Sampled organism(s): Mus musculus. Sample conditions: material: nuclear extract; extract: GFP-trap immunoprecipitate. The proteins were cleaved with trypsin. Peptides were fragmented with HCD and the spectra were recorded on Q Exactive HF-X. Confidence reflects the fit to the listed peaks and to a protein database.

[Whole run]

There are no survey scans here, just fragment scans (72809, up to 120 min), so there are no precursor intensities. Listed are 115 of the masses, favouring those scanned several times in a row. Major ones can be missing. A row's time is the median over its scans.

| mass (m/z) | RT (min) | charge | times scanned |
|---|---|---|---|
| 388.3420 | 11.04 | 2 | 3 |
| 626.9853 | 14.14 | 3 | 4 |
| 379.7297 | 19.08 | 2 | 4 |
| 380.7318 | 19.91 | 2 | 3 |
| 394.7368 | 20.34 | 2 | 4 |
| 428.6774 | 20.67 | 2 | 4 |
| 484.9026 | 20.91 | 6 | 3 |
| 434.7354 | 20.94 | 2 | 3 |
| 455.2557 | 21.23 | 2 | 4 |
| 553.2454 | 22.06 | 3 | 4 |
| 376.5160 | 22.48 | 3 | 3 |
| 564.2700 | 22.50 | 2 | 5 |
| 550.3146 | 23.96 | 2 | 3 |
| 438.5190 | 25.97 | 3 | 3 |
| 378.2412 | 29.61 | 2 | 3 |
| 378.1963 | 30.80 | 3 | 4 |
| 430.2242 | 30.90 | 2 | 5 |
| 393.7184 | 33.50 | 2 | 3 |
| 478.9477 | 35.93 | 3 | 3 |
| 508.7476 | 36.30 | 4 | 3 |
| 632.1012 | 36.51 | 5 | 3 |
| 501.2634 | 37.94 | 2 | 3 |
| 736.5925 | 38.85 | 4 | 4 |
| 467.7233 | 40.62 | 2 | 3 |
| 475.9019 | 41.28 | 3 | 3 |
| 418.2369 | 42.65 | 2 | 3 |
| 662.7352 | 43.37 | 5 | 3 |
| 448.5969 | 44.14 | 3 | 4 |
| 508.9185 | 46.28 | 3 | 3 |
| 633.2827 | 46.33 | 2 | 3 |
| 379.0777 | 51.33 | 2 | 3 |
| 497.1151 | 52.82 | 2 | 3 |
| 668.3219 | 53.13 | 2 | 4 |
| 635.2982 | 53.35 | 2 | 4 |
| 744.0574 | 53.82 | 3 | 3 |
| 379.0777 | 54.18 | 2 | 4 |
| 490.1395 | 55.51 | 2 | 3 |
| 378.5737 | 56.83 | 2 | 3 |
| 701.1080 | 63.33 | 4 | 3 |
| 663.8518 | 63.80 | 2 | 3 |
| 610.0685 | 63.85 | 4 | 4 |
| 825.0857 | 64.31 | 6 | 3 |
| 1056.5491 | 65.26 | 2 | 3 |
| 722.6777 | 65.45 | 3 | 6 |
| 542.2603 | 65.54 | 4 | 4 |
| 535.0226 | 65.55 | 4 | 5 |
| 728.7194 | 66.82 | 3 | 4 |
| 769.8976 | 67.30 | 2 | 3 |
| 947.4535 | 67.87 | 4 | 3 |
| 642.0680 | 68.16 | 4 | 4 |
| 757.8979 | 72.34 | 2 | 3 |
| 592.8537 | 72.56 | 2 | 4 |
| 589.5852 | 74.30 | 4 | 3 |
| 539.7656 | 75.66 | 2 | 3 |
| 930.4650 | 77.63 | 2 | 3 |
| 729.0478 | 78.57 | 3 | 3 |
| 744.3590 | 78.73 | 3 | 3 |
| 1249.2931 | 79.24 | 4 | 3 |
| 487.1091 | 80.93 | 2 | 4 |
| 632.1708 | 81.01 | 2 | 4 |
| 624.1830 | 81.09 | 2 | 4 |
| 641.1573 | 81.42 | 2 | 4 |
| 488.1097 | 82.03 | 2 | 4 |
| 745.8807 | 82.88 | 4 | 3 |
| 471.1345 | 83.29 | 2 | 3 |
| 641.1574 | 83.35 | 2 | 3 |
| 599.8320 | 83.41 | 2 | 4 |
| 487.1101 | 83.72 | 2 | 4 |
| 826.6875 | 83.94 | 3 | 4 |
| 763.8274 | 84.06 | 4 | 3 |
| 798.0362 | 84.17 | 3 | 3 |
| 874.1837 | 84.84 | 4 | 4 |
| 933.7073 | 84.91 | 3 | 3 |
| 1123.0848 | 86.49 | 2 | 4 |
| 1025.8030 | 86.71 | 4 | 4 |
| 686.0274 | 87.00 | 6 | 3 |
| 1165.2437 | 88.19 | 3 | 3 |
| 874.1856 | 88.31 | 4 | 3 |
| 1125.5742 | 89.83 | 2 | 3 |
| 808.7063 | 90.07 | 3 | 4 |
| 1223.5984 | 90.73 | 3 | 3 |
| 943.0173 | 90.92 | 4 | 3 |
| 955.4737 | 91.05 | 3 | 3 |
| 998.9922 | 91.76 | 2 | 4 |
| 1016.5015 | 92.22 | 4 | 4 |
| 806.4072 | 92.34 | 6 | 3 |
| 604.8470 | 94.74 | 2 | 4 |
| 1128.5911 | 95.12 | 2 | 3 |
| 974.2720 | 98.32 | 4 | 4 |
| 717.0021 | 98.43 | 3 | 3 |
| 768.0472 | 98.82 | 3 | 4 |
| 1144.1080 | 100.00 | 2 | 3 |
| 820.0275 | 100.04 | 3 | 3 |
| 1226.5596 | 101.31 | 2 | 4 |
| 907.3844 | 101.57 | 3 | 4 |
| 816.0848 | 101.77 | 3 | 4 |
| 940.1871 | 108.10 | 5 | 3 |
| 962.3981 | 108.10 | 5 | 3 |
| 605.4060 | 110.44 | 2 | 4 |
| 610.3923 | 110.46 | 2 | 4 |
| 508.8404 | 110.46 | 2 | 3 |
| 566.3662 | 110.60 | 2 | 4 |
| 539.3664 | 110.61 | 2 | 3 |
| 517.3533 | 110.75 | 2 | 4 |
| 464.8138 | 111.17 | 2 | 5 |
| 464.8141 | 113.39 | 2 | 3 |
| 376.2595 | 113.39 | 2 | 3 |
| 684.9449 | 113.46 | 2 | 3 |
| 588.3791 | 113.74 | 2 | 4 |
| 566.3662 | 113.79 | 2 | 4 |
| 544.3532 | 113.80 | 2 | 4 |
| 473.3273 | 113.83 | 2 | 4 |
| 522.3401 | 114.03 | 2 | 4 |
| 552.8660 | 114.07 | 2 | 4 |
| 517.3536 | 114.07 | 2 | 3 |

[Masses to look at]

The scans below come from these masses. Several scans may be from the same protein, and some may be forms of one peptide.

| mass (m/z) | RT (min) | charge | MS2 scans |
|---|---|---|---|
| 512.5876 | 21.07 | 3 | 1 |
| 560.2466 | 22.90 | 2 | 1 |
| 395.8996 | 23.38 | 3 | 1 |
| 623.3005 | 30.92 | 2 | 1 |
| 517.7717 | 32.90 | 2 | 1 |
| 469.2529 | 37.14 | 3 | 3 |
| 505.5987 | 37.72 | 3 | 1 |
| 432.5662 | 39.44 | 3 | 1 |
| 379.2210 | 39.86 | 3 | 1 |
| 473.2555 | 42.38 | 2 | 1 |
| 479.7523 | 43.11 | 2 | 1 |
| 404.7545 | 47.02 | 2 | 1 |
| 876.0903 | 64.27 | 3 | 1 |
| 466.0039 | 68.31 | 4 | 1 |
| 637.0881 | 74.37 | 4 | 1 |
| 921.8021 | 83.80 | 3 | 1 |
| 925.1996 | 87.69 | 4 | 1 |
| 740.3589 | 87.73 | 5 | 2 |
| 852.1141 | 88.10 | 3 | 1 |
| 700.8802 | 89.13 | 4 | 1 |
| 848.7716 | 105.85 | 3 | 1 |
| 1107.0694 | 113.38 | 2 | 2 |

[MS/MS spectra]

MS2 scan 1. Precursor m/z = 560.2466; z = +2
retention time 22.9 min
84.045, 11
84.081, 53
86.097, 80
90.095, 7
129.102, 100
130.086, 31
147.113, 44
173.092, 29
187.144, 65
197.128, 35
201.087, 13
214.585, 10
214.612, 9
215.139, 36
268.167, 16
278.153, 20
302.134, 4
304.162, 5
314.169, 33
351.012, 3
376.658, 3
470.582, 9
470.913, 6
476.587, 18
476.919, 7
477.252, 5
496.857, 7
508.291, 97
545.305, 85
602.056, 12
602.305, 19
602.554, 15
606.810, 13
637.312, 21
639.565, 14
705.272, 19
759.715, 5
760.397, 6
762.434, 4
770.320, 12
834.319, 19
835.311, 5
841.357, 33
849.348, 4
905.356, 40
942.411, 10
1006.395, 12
Ions assigned:
mz,ion
84.045,imm. E-18
86.097,imm. L/I
187.144,a2
197.128,b2-18
215.139,b2
268.167,b3-18
302.134,int TAE
314.169,y2
705.272,y5
770.320,y6-64
834.319,y6
841.357,y7-64
905.356,y7
1006.395,y8
Call: LTAEEM(+15.99)DER(+10.01), 99%
From: Ras GTPase-activating-like protein IQGAP1 (Iqgap1, Q9JKF1)

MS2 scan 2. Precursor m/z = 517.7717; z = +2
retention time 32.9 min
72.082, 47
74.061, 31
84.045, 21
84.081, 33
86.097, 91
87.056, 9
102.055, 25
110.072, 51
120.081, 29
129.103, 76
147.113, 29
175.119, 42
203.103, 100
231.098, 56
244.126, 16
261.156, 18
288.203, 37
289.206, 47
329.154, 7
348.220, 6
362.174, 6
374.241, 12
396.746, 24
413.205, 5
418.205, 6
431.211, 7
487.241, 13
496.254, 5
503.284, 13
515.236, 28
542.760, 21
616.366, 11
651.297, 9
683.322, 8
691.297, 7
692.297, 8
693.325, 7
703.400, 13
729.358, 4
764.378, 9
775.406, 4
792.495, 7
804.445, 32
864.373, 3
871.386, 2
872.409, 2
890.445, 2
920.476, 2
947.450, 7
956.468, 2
Ions assigned:
mz,ion
74.061,a1
84.045,imm. E-18
84.081,imm. K-17
86.097,imm. L/I
87.056,imm. N
102.055,imm. E
129.103,y1-18
147.113,y1
203.103,a2
231.098,b2
244.126,y2-17
261.156,y2
374.241,y3
503.284,y4
616.366,y5
703.400,y6
804.445,y7
Call: TETSIELNK, 99%
From: Telomere-associated protein RIF1 (Rif1, Q6PR54)
Another precursor seems to contribute: RDGWPAMGIHGDKSQQER (4+, m/z 517.75): y1 175.119, b4 515.236, b6 683.322, y6 775.406, b8 871.386, y8 947.450

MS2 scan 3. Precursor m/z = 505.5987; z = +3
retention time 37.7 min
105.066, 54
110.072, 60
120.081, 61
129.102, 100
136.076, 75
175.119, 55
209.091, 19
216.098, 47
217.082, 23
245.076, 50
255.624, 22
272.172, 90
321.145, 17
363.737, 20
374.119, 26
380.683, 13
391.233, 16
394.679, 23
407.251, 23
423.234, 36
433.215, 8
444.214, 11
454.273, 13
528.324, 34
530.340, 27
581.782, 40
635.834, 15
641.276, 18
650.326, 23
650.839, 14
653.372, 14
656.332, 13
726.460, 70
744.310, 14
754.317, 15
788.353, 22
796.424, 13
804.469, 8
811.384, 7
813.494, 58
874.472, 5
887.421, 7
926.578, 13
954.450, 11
Ions assigned:
mz,ion
175.119,y1
216.098,b2
363.737,y6^2
374.119,int EDE
407.251,y7^2
530.340,y4
726.460,y6
813.494,y7
926.578,y8
Call: SQEDEISPVNKIR, 99%
From: Telomere-associated protein RIF1 (Rif1, Q6PR54)

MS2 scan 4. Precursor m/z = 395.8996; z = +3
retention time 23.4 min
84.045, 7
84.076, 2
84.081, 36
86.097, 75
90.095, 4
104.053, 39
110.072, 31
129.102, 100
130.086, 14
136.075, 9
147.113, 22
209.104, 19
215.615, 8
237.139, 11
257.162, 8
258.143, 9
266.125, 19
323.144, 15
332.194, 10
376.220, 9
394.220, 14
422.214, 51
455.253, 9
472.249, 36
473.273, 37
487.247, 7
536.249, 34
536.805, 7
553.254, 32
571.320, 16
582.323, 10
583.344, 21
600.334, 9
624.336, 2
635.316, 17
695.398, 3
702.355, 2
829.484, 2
Ions assigned:
mz,ion
84.045,imm. Q-17
84.081,imm. K-17
86.097,imm. L/I
129.102,y1-18
130.086,y1-17
147.113,y1
237.139,y4^2
257.162,y2-18
258.143,y2-17
376.220,y3
473.273,y4
536.805,y9^2
582.323,b5-18
600.334,b5
829.484,y7
Call: IKDDKLPTQK, 99%
From: Telomere-associated protein RIF1 (Rif1, Q6PR54)

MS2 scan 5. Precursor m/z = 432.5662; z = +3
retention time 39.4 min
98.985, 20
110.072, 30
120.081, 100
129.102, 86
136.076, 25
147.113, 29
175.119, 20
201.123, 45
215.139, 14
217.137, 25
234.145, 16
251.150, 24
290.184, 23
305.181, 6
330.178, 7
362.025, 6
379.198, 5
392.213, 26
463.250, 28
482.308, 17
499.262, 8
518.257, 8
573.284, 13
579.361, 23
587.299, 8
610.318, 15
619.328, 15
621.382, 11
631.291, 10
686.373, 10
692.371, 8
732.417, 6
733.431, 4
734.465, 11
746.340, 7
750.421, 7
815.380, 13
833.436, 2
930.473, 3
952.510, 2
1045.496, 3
Ions assigned:
mz,ion
120.081,imm. F
129.102,y1-18
147.113,y1
234.145,y2
305.181,y3
392.213,y4
463.250,y5
573.284,b5
610.318,y6
686.373,b6
833.436,b7
Call: VKETDIFASASK, 99%
From: a variant or close relative of Telomere-associated protein RIF1 (Rif1, Q6PR54)

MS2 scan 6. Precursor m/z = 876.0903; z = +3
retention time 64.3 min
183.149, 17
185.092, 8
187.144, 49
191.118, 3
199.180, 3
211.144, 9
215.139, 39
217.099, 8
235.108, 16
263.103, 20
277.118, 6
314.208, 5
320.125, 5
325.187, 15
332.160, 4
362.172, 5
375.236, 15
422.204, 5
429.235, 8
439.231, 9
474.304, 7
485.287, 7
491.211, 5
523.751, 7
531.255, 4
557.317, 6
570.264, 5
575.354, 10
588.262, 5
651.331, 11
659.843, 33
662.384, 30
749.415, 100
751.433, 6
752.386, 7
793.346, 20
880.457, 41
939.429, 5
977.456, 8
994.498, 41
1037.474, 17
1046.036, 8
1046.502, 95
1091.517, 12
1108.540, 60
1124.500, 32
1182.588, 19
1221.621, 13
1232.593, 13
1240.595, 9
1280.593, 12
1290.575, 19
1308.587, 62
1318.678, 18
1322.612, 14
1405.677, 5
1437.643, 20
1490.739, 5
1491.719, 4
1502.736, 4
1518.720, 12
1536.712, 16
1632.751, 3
Ions assigned:
mz,ion
183.149,int PL-28
185.092,int SP
211.144,int PL
235.108,a2
263.103,b2
320.125,b3
325.187,int PLN
332.160,int PFS
375.236,y3
439.231,int PLNN
474.304,y4
575.354,y5
651.331,y12-17^2
659.843,y12^2
662.384,y6
749.415,y7
793.346,b7
880.457,y8
939.429,b17^2
994.498,y9
1037.474,b9
1046.036,y19^2
1091.517,y10-17
1108.540,y10
1124.500,b10
1182.588,y22^2
1221.621,y11
1280.593,a12
1290.575,b12-18
1308.587,b12
1318.678,y12
1518.720,b14
1632.751,b15
Call: FDGSETRPFSPSPLNNMSSTVTVR, 99%
From: a variant or close relative of Telomere-associated protein RIF1 (Rif1, Q6PR54)

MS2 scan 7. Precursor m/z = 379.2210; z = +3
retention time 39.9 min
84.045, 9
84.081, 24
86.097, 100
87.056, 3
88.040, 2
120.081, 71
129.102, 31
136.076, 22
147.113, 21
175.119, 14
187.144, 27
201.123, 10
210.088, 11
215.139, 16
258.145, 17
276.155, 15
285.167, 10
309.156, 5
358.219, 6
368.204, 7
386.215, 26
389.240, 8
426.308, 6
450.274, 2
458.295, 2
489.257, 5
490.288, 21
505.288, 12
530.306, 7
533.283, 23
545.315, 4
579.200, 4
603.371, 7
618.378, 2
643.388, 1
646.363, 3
Ions assigned:
mz,ion
84.045,imm. E-18
84.081,imm. K-17
86.097,imm. L/I
120.081,imm. F
129.102,y1-18
147.113,y1
187.144,int IT-28
215.139,int IT
258.145,y2-18
276.155,y2
285.167,b2
358.219,a3
368.204,b3-18
386.215,b3
389.240,y3
490.288,y4
505.288,a4
533.283,b4
603.371,y5
646.363,b5
Call: RQTFITLEK, 99%
From: Telomere-associated protein RIF1 (Rif1, Q6PR54)

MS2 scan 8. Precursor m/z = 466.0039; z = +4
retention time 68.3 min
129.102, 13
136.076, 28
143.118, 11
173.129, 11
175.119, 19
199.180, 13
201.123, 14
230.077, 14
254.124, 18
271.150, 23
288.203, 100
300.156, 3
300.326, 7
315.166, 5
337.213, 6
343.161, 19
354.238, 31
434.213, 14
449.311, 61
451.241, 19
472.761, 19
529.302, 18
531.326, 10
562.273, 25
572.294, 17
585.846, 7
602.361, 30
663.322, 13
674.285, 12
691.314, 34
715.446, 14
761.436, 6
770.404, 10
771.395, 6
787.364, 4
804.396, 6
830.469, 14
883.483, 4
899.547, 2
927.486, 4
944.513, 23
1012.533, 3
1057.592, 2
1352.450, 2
Ions assigned:
mz,ion
136.076,imm. Y
175.119,y1
230.077,int ND
254.124,b2-17
271.150,b2
288.203,y2
300.156,int DIA
315.166,int AKD
343.161,int IND
434.213,b3
472.761,y8^2
529.302,y9^2
531.326,y4
562.273,b4
585.846,y10^2
602.361,y5
663.322,a5
674.285,b5-17
691.314,b5
715.446,y6
787.364,b6-17
804.396,b6
830.469,y7
927.486,y8-17
944.513,y8
1057.592,y9
Call: NRYQELINDIAKDIR, 99%
From: Ras GTPase-activating-like protein IQGAP1 (Iqgap1, Q9JKF1)

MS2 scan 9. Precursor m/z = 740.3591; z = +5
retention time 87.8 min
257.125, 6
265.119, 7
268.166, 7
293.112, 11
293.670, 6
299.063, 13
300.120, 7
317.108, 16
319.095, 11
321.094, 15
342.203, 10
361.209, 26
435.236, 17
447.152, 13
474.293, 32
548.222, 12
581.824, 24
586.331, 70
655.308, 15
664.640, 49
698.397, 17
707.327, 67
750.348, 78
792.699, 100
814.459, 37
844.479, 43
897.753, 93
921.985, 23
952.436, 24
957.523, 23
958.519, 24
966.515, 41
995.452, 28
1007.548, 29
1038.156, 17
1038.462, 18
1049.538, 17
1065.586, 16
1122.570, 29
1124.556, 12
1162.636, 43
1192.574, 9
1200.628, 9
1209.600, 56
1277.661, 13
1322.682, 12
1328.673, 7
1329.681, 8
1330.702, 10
Ions assigned:
mz,ion
257.125,int QQ
265.119,int YE-28
293.112,int YE
342.203,int LLD
361.209,y3
474.293,y4
664.640,b16^3
707.327,b17^3
792.699,b19^3
844.479,y7
897.753,b22^3
1007.548,y8
1122.570,y9
1192.574,y10-17
1209.600,y10
1322.682,y11
Call: MLSDREREMAEIRDQMQQQLSDYEQLLDVK, 90%
From: Lamin-B1 (Lmnb1, P14733)

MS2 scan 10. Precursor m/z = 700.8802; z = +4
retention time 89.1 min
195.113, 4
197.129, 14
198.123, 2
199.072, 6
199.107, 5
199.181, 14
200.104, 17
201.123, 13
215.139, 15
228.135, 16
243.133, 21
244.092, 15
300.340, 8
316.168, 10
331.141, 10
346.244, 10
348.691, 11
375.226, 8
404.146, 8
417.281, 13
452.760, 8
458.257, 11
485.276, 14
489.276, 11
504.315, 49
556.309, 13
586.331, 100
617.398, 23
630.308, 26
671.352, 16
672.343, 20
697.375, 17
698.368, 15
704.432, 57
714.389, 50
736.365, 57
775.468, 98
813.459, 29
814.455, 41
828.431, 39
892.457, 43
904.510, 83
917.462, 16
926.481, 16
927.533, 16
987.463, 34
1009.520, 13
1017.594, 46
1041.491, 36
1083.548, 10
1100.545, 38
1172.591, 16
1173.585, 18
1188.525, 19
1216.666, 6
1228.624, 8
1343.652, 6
Ions assigned:
mz,ion
198.123,b2-18
199.107,b2-17
200.104,int AQ
201.123,int SL
215.139,int LE-28
243.133,int LE
244.092,int DQ
346.244,y3
417.281,y4
452.760,y9^2
458.257,b4
485.276,int LKDQ
504.315,y5
617.398,y6
630.308,b6
672.343,b12^2
704.432,y7
736.365,b13^2
775.468,y8
828.431,b15^2
892.457,b16^2
904.510,y9
987.463,b9
1017.594,y10
1083.548,b20-18^2
1100.545,b10
1228.624,b11
1343.652,b12
Call: KSLEGDLEDLKDQIAQLEASLSAAKK, 99%
From: Lamin-B1 (Lmnb1, P14733)

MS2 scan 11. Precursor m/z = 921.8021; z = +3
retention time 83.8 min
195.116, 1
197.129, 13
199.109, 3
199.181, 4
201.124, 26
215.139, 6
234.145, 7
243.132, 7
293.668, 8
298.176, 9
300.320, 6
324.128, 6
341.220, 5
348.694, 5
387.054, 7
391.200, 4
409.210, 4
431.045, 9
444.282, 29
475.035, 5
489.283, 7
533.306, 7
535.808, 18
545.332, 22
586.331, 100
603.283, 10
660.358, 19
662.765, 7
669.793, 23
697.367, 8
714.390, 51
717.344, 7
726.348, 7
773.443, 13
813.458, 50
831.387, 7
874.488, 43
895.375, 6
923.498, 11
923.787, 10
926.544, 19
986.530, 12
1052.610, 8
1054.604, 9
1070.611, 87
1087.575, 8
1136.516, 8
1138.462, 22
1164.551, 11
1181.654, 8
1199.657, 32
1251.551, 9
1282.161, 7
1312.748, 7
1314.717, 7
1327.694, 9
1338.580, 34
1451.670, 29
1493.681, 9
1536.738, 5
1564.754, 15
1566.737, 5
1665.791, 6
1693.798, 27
Ions assigned:
mz,ion
197.129,int PV
199.109,int TP
201.124,b2
215.139,int TL
234.145,y2
243.132,int IE
298.176,int PVT
444.282,y4
535.808,y10^2
545.332,y5
603.283,b11-18^2
660.358,y6
669.793,b12^2
773.443,y7
874.488,y8
923.498,y17^2
1052.610,y10-18
1070.611,y10
1136.516,b10
1181.654,y11-18
1199.657,y11
1312.748,y12
1338.580,b12
1451.670,b13
1564.754,b14
1665.791,a15
1693.798,b15
Call: TVSTDEERFASDLIEPVTLDTPLSK, 99%
From: Telomere-associated protein RIF1 (Rif1, Q6PR54)

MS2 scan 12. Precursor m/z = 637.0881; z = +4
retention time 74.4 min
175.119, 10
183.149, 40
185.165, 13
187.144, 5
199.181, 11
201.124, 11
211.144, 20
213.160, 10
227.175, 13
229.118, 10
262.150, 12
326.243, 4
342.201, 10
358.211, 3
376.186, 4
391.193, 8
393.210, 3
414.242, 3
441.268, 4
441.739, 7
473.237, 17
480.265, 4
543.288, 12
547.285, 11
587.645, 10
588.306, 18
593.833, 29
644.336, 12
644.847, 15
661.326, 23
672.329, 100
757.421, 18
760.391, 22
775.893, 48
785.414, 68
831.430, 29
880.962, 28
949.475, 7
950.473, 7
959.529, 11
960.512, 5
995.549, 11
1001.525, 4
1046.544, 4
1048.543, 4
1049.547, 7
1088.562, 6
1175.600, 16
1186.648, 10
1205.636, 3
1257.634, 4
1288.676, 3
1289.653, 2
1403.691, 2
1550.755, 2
Ions assigned:
mz,ion
175.119,y1
183.149,int IP-28
201.124,int IS
211.144,int IP
229.118,int DI
262.150,y2
358.211,int PIF
376.186,int IFD
391.193,y3
393.210,b7^2
414.242,b4
441.739,b8^2
473.237,y4-17
480.265,y9^2
543.288,b5
547.285,y5
587.645,y16^3
588.306,y11^2
644.336,a6
644.847,y12^2
661.326,y6
672.329,b6
757.421,a7
760.391,y7
775.893,y14^2
785.414,b7
831.430,y8
880.962,y16^2
959.529,y9
995.549,b9
1088.562,y10
1175.600,y11
1257.634,b11
1288.676,y12
1403.691,y13
1550.755,y14
Call: SRGLEEIPIFDISEKAVNGVESR, 99%
From: Telomere-associated protein RIF1 (Rif1, Q6PR54)

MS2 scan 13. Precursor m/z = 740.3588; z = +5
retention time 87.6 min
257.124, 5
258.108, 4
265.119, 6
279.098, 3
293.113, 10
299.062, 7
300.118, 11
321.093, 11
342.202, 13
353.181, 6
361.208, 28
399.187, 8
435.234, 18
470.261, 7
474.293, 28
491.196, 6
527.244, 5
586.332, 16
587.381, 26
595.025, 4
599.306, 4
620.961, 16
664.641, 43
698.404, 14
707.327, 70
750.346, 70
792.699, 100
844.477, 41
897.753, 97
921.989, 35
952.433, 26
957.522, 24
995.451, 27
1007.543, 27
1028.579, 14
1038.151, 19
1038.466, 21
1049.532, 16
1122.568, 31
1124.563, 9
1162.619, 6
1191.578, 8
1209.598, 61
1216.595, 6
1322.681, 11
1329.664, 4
The same precursor as scan 9 and at about the same time. Shared peaks include that scan's b22^3, y3, y4, y7, y8, y9, y10 and y11.
Ions assigned:
mz,ion
257.124,int QQ
258.108,int EQ
265.119,int YE-28
279.098,int DY
293.113,int YE
342.202,int LLD
361.208,y3
470.261,int QLLD
474.293,y4
587.381,y5
620.961,b15^3
664.641,b16^3
698.404,y6-17
707.327,b17^3
792.699,b19^3
844.477,y7
897.753,b22^3
1007.543,y8
1122.568,y9
1191.578,y10-18
1209.598,y10
1322.681,y11
Call: MLSDREREMAEIRDQMQQQLSDYEQLLDVK, 90%
From: Lamin-B1 (Lmnb1, P14733)

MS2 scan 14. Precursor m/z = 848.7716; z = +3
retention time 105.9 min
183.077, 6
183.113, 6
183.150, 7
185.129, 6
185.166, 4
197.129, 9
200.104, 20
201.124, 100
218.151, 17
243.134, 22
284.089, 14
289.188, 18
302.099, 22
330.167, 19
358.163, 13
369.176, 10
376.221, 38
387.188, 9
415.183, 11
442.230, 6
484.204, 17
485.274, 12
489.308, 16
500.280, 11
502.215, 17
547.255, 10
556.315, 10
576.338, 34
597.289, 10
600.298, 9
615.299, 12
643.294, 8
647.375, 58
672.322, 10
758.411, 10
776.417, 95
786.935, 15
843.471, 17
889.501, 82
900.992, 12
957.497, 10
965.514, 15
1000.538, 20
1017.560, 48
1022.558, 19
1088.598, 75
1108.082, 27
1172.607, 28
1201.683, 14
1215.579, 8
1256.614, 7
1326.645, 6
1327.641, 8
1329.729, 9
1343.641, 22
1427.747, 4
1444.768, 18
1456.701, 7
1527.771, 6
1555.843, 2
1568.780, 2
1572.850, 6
Ions assigned:
mz,ion
183.113,b2-18
185.129,int IA
200.104,int AQ
201.124,b2
218.151,y2
243.134,int LE
284.089,int EGD-18
289.188,y3
302.099,int EGD
330.167,b3
358.163,int DLE
369.176,b4-18
376.221,y4
387.188,b4
415.183,int LEGD
442.230,int AQLE
484.204,b5-18
485.274,int LKDQ
489.308,y5
500.280,y10-18^2
502.215,b5
576.338,y6
597.289,b6-18
615.299,b6
647.375,y7
672.322,b12^2
758.411,y8-18
776.417,y8
786.935,y15^2
843.471,y16^2
889.501,y9
900.992,y17^2
965.514,y18^2
1000.538,y10-17
1017.560,y10
1088.598,y11
1108.082,y21^2
1172.607,y22^2
1201.683,y12
1215.579,b11
1343.641,b12
1427.747,y14-17
1444.768,y14
1527.771,b14
1555.843,y15-17
1572.850,y15
Call: SLEGDLEDLKDQIAQLEASLSAAK, 99%
From: Lamin-B1 (Lmnb1, P14733)

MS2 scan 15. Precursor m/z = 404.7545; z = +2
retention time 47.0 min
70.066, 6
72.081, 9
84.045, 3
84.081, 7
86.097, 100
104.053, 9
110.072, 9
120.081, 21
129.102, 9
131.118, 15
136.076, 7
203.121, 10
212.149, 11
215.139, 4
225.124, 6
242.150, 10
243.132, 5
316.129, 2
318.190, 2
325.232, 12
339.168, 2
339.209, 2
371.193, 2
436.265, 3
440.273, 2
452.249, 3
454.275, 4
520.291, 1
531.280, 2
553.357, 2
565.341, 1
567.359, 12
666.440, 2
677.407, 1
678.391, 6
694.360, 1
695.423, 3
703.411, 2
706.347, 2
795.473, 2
Ions assigned:
mz,ion
84.045,imm. E-18
86.097,imm. L/I
212.149,y2
215.139,int IE-28
225.124,b2-17
242.150,b2
243.132,int IE
325.232,y3
339.209,y6-18^2
371.193,int QIE
436.265,y4-18
454.275,y4
567.359,y5
677.407,y6-18
678.391,y6-17
695.423,y6
Call: LQIELGK(+8.01), 80%; LQIEIGK(+8.01), 20%
From: Lamin-B1 (Lmnb1, P14733) (or a close relative)

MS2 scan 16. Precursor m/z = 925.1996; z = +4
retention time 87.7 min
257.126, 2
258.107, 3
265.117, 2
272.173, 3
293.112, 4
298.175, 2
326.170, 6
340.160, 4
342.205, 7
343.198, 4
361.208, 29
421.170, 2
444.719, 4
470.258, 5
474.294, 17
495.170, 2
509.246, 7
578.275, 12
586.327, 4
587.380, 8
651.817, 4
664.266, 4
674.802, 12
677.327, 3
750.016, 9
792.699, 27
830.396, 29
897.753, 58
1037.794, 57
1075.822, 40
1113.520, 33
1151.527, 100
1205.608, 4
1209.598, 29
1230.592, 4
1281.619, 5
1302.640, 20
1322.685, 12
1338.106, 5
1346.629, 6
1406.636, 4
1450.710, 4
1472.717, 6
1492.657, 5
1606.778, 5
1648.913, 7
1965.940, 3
Same neutral mass as scan 9, in a different charge state and at about the same time. Recurring here: that scan's b19^3, b22^3, y3, y4, y10 and y11.
Ions assigned:
mz,ion
257.126,int QQ
258.107,int EQ
265.117,int YE-28
293.112,int YE
342.205,int LLD
343.198,y3-18
361.208,y3
421.170,int YEQ
444.719,b7^2
470.258,int QLLD
474.294,y4
495.170,int SDYE
509.246,b8^2
578.275,b14^3
587.380,y5
674.802,b11^2
750.016,b18^3
792.699,b19^3
830.396,b20^3
897.753,b22^3
1037.794,b25^3
1151.527,b28^3
1209.598,y10
1322.685,y11
1965.940,y16
Call: MLSDREREMAEIRDQMQQQLSDYEQLLDVK, 90%
From: Lamin-B1 (Lmnb1, P14733)

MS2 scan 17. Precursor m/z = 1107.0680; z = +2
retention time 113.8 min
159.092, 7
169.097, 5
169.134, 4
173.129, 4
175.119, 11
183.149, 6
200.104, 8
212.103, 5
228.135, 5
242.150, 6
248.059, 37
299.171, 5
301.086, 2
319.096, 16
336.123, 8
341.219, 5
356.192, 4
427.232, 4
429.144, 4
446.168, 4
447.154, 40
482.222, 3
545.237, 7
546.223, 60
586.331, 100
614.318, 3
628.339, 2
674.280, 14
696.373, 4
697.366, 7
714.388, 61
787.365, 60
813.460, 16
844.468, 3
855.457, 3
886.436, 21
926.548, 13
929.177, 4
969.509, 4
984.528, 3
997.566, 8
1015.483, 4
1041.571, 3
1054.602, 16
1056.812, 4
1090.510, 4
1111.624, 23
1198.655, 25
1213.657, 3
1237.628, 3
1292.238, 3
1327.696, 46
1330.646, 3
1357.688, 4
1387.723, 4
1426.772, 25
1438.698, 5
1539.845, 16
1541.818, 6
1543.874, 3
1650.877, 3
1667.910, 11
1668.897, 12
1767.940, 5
Ions assigned:
mz,ion
228.135,b2
341.219,b3
545.237,y4
674.280,y5
787.365,y6
1426.772,b12
1539.845,b13
1650.877,b14-18
1668.897,b14
Call: QVLGPEDLQR(+14.02)YLLEM(+15.99)HLE, 40%; another sequence or form, 60%
From: Isoform 2 of Centrosomal protein of 70 kDa (Cep70, Q6IQY5-2), if the peptide is right

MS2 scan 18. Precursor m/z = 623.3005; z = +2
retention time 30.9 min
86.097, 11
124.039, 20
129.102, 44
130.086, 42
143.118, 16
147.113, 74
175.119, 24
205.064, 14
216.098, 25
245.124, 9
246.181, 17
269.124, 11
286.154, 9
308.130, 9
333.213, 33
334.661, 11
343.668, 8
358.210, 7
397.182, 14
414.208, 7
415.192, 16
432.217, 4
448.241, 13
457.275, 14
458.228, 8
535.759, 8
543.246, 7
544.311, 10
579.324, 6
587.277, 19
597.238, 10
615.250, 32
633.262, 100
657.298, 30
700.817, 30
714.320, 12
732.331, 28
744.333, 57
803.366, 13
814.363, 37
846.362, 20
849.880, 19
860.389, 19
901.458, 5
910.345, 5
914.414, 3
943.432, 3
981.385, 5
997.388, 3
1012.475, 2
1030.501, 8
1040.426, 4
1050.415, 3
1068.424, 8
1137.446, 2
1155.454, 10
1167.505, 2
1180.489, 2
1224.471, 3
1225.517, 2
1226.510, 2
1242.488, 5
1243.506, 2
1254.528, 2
Relative to scan 3, this peptide measures about 269.19 Da lighter. The peaks in common include that scan's b2. Shifted by that mass: that scan's y6 to 457.275 (y4 here), y7 to 544.311 (y5 here).
Ions assigned:
mz,ion
86.097,imm. L/I
129.102,y1-18
130.086,y1-17
147.113,y1
216.098,b2
457.275,y4
544.311,y5
901.458,y8
1030.501,y9
Call: SQEDEISPVNK, 95%
From: Telomere-associated protein RIF1 (Rif1, Q6PR54)

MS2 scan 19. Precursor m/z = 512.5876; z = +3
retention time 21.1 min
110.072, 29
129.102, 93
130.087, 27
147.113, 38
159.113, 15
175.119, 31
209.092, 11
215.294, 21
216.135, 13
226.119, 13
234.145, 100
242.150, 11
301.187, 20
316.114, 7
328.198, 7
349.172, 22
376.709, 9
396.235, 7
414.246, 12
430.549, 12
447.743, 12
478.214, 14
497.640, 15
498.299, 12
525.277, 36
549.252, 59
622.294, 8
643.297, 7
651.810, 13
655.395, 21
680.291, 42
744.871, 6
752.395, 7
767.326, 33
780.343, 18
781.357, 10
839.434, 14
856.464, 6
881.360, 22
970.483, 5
Ions assigned:
mz,ion
129.102,y1-18
130.087,y1-17
147.113,y1
216.135,y2-18
234.145,y2
242.150,int LQ
316.114,int AED
328.198,b5^2
349.172,y3
376.709,b6-17^2
396.235,b3-18
414.246,b3
478.214,y4
549.252,y5
643.297,b11-17^2
651.810,b11^2
655.395,b5
680.291,y6
767.326,y7
839.434,b7-17
856.464,b7
881.360,y8
970.483,b8-17
Call: RKELQNSMAEDSK, 99%
From: Structural maintenance of chromosomes protein 2 (Smc2, Q8CG48)

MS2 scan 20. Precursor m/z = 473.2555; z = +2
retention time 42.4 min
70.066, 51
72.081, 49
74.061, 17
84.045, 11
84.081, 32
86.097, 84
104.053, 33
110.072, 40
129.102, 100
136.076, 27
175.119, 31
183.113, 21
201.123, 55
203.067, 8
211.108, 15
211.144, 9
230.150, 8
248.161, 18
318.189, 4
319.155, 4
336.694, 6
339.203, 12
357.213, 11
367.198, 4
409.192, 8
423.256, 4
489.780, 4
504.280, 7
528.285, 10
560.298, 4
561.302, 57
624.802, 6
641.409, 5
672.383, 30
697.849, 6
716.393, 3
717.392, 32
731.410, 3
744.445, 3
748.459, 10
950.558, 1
Ions assigned:
mz,ion
72.081,imm. V
74.061,imm. T
84.045,imm. E-18
201.123,a2
211.108,b2-18
339.203,y3-18
357.213,y3
367.198,b4-18
504.280,y4
561.302,y5
717.392,y7
Call: EVGVGFATR(+10.01), 99%
From: Fatty acid-binding protein, adipocyte (Fabp4, P04117)

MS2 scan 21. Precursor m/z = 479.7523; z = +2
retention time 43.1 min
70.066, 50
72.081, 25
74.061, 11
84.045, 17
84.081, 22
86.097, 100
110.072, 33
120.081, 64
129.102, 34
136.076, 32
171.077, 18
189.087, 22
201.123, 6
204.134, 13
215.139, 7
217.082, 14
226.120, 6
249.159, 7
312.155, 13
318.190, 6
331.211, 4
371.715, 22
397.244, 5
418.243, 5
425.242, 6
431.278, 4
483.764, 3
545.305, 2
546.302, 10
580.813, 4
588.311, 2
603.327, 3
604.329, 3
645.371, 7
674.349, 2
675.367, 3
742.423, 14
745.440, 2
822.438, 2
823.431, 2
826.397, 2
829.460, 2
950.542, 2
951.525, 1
Ions assigned:
mz,ion
70.066,imm. P
72.081,imm. V
74.061,a1
86.097,imm. L/I
136.076,imm. Y
189.087,a2
217.082,b2
312.155,int DPV
318.190,y2
371.715,y6^2
425.242,int PVDI
431.278,y3
546.302,y4
645.371,y5
742.423,y6
Call: TDPVDIYK(+8.01), 99%
From: Ras GTPase-activating-like protein IQGAP1 (Iqgap1, Q9JKF1)

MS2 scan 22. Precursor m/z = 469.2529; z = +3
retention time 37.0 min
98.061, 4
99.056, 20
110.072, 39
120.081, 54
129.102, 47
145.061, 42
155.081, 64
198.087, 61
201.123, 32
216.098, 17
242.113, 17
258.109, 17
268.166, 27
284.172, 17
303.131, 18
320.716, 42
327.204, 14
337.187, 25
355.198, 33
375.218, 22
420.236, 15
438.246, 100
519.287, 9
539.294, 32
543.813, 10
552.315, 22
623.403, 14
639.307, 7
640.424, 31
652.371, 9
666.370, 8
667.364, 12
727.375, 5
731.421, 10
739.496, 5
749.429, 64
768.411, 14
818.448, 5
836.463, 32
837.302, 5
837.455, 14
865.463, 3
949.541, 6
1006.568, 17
Ions assigned:
mz,ion
110.072,imm. H
129.102,y1-18
145.061,b2
155.081,int PG
198.087,b3-18
201.123,int LS
216.098,b3
242.113,int SPG
268.166,int PGL
284.172,y2
303.131,b4
355.198,int SPGL
375.218,y7^2
420.236,y4-18
438.246,y4
539.294,y5
552.315,y11^2
639.307,b8-18
652.371,y6
731.421,y7-18
749.429,y7
818.448,y8-18
836.463,y8
949.541,y9
1006.568,y10
Call: GSASPGLSPLTPGHK, 99%
From: Telomere-associated protein RIF1 (Rif1, Q6PR54)

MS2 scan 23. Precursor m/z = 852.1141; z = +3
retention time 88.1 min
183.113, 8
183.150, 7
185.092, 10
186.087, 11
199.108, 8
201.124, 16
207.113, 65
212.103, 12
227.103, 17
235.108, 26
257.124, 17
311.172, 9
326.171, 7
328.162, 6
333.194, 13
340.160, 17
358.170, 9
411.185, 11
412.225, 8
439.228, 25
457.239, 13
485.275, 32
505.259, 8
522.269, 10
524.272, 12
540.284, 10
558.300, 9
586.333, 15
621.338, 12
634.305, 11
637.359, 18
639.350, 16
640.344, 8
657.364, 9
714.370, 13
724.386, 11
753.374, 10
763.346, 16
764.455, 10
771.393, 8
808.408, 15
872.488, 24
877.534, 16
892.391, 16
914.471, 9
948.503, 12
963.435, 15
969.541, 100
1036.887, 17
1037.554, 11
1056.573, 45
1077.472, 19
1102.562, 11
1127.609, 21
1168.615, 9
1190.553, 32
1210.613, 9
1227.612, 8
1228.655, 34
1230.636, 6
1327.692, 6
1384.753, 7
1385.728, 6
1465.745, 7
Ions assigned:
mz,ion
183.113,int TV-18
185.092,int SP
186.087,int GQ
199.108,int PT
201.124,int TV
257.124,b3
328.162,int AANA
333.194,y2
340.160,b4-18
358.170,b4
411.185,int PPTD
439.228,b5-18
457.239,b5
485.275,y8^2
524.272,int PPTDL
540.284,b6-18
637.359,int PPTDLI
639.350,b7-18
657.364,b7
872.488,y7
914.471,b9
969.541,y8
1056.573,y9
1127.609,y10
1227.612,b13
1228.655,y11
1384.753,y13
Call: AGQTVTVWAANAGVTASPPTDLIWK, 99%
From: Lamin-B1 (Lmnb1, P14733)

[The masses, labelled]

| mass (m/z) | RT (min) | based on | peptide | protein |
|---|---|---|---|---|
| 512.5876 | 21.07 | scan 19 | RKELQNSMAEDSK | Smc2 |
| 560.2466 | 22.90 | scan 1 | LTAEEM(+15.99)DER(+10.01) | Iqgap1 |
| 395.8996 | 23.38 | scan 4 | IKDDKLPTQK | Rif1 |
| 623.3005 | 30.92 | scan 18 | SQEDEISPVNK | Rif1 |
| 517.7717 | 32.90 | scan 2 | TETSIELNK | Rif1 |
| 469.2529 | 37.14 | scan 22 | GSASPGLSPLTPGHK | Rif1 |
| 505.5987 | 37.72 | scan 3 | SQEDEISPVNKIR | Rif1 |
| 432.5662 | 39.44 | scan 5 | VKETDIFASASK | a variant or close relative of Rif1 |
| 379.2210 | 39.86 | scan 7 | RQTFITLEK | Rif1 |
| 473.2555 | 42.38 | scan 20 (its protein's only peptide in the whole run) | EVGVGFATR(+10.01) | Fabp4 (rests on one peptide) |
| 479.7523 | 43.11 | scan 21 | TDPVDIYK(+8.01) | Iqgap1 |
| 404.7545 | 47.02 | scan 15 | LQIELGK(+8.01) (I or L uncertain) | Lmnb1 (or a close relative) |
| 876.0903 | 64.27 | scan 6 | FDGSETRPFSPSPLNNMSSTVTVR | a variant or close relative of Rif1 |
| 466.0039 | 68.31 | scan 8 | NRYQELINDIAKDIR | Iqgap1 |
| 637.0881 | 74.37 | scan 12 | SRGLEEIPIFDISEKAVNGVESR | Rif1 |
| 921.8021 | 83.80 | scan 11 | TVSTDEERFASDLIEPVTLDTPLSK | Rif1 |
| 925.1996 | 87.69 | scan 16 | MLSDREREMAEIRDQMQQQLSDYEQLLDVK | Lmnb1 |
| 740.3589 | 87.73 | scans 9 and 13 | MLSDREREMAEIRDQMQQQLSDYEQLLDVK | Lmnb1 |
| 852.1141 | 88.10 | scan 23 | AGQTVTVWAANAGVTASPPTDLIWK | Lmnb1 |
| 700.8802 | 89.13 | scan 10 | KSLEGDLEDLKDQIAQLEASLSAAKK | Lmnb1 |
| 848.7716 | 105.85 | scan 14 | SLEGDLEDLKDQIAQLEASLSAAK | Lmnb1 |
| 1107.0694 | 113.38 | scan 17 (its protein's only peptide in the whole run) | QVLGPEDLQR(+14.02)YLLEM(+15.99)HLE (only a guess) | Cep70, if the peptide is right (rests on one peptide) |

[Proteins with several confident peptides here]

- Scans 1, 8 and 21: 3 peptides of Ras GTPase-activating-like protein IQGAP1 (Iqgap1, Q9JKF1). These scans cover residues 26-34, 1089-1096 and 1476-1490 of its 1657 residues.
- Scans 2, 3, 4, 5, 6, 7, 11, 12, 18 and 22: 10 peptides of Telomere-associated protein RIF1 (Rif1, Q6PR54) or of its close relatives.
- Scans 9, 10, 13, 14, 15, 16 and 23: 5 peptides of Lamin-B1 (Lmnb1, P14733). These scans cover residues 104-110, 158-183, 339-368 and 493-517 of its 588 residues. 1 of the peptides could also come from a close relative.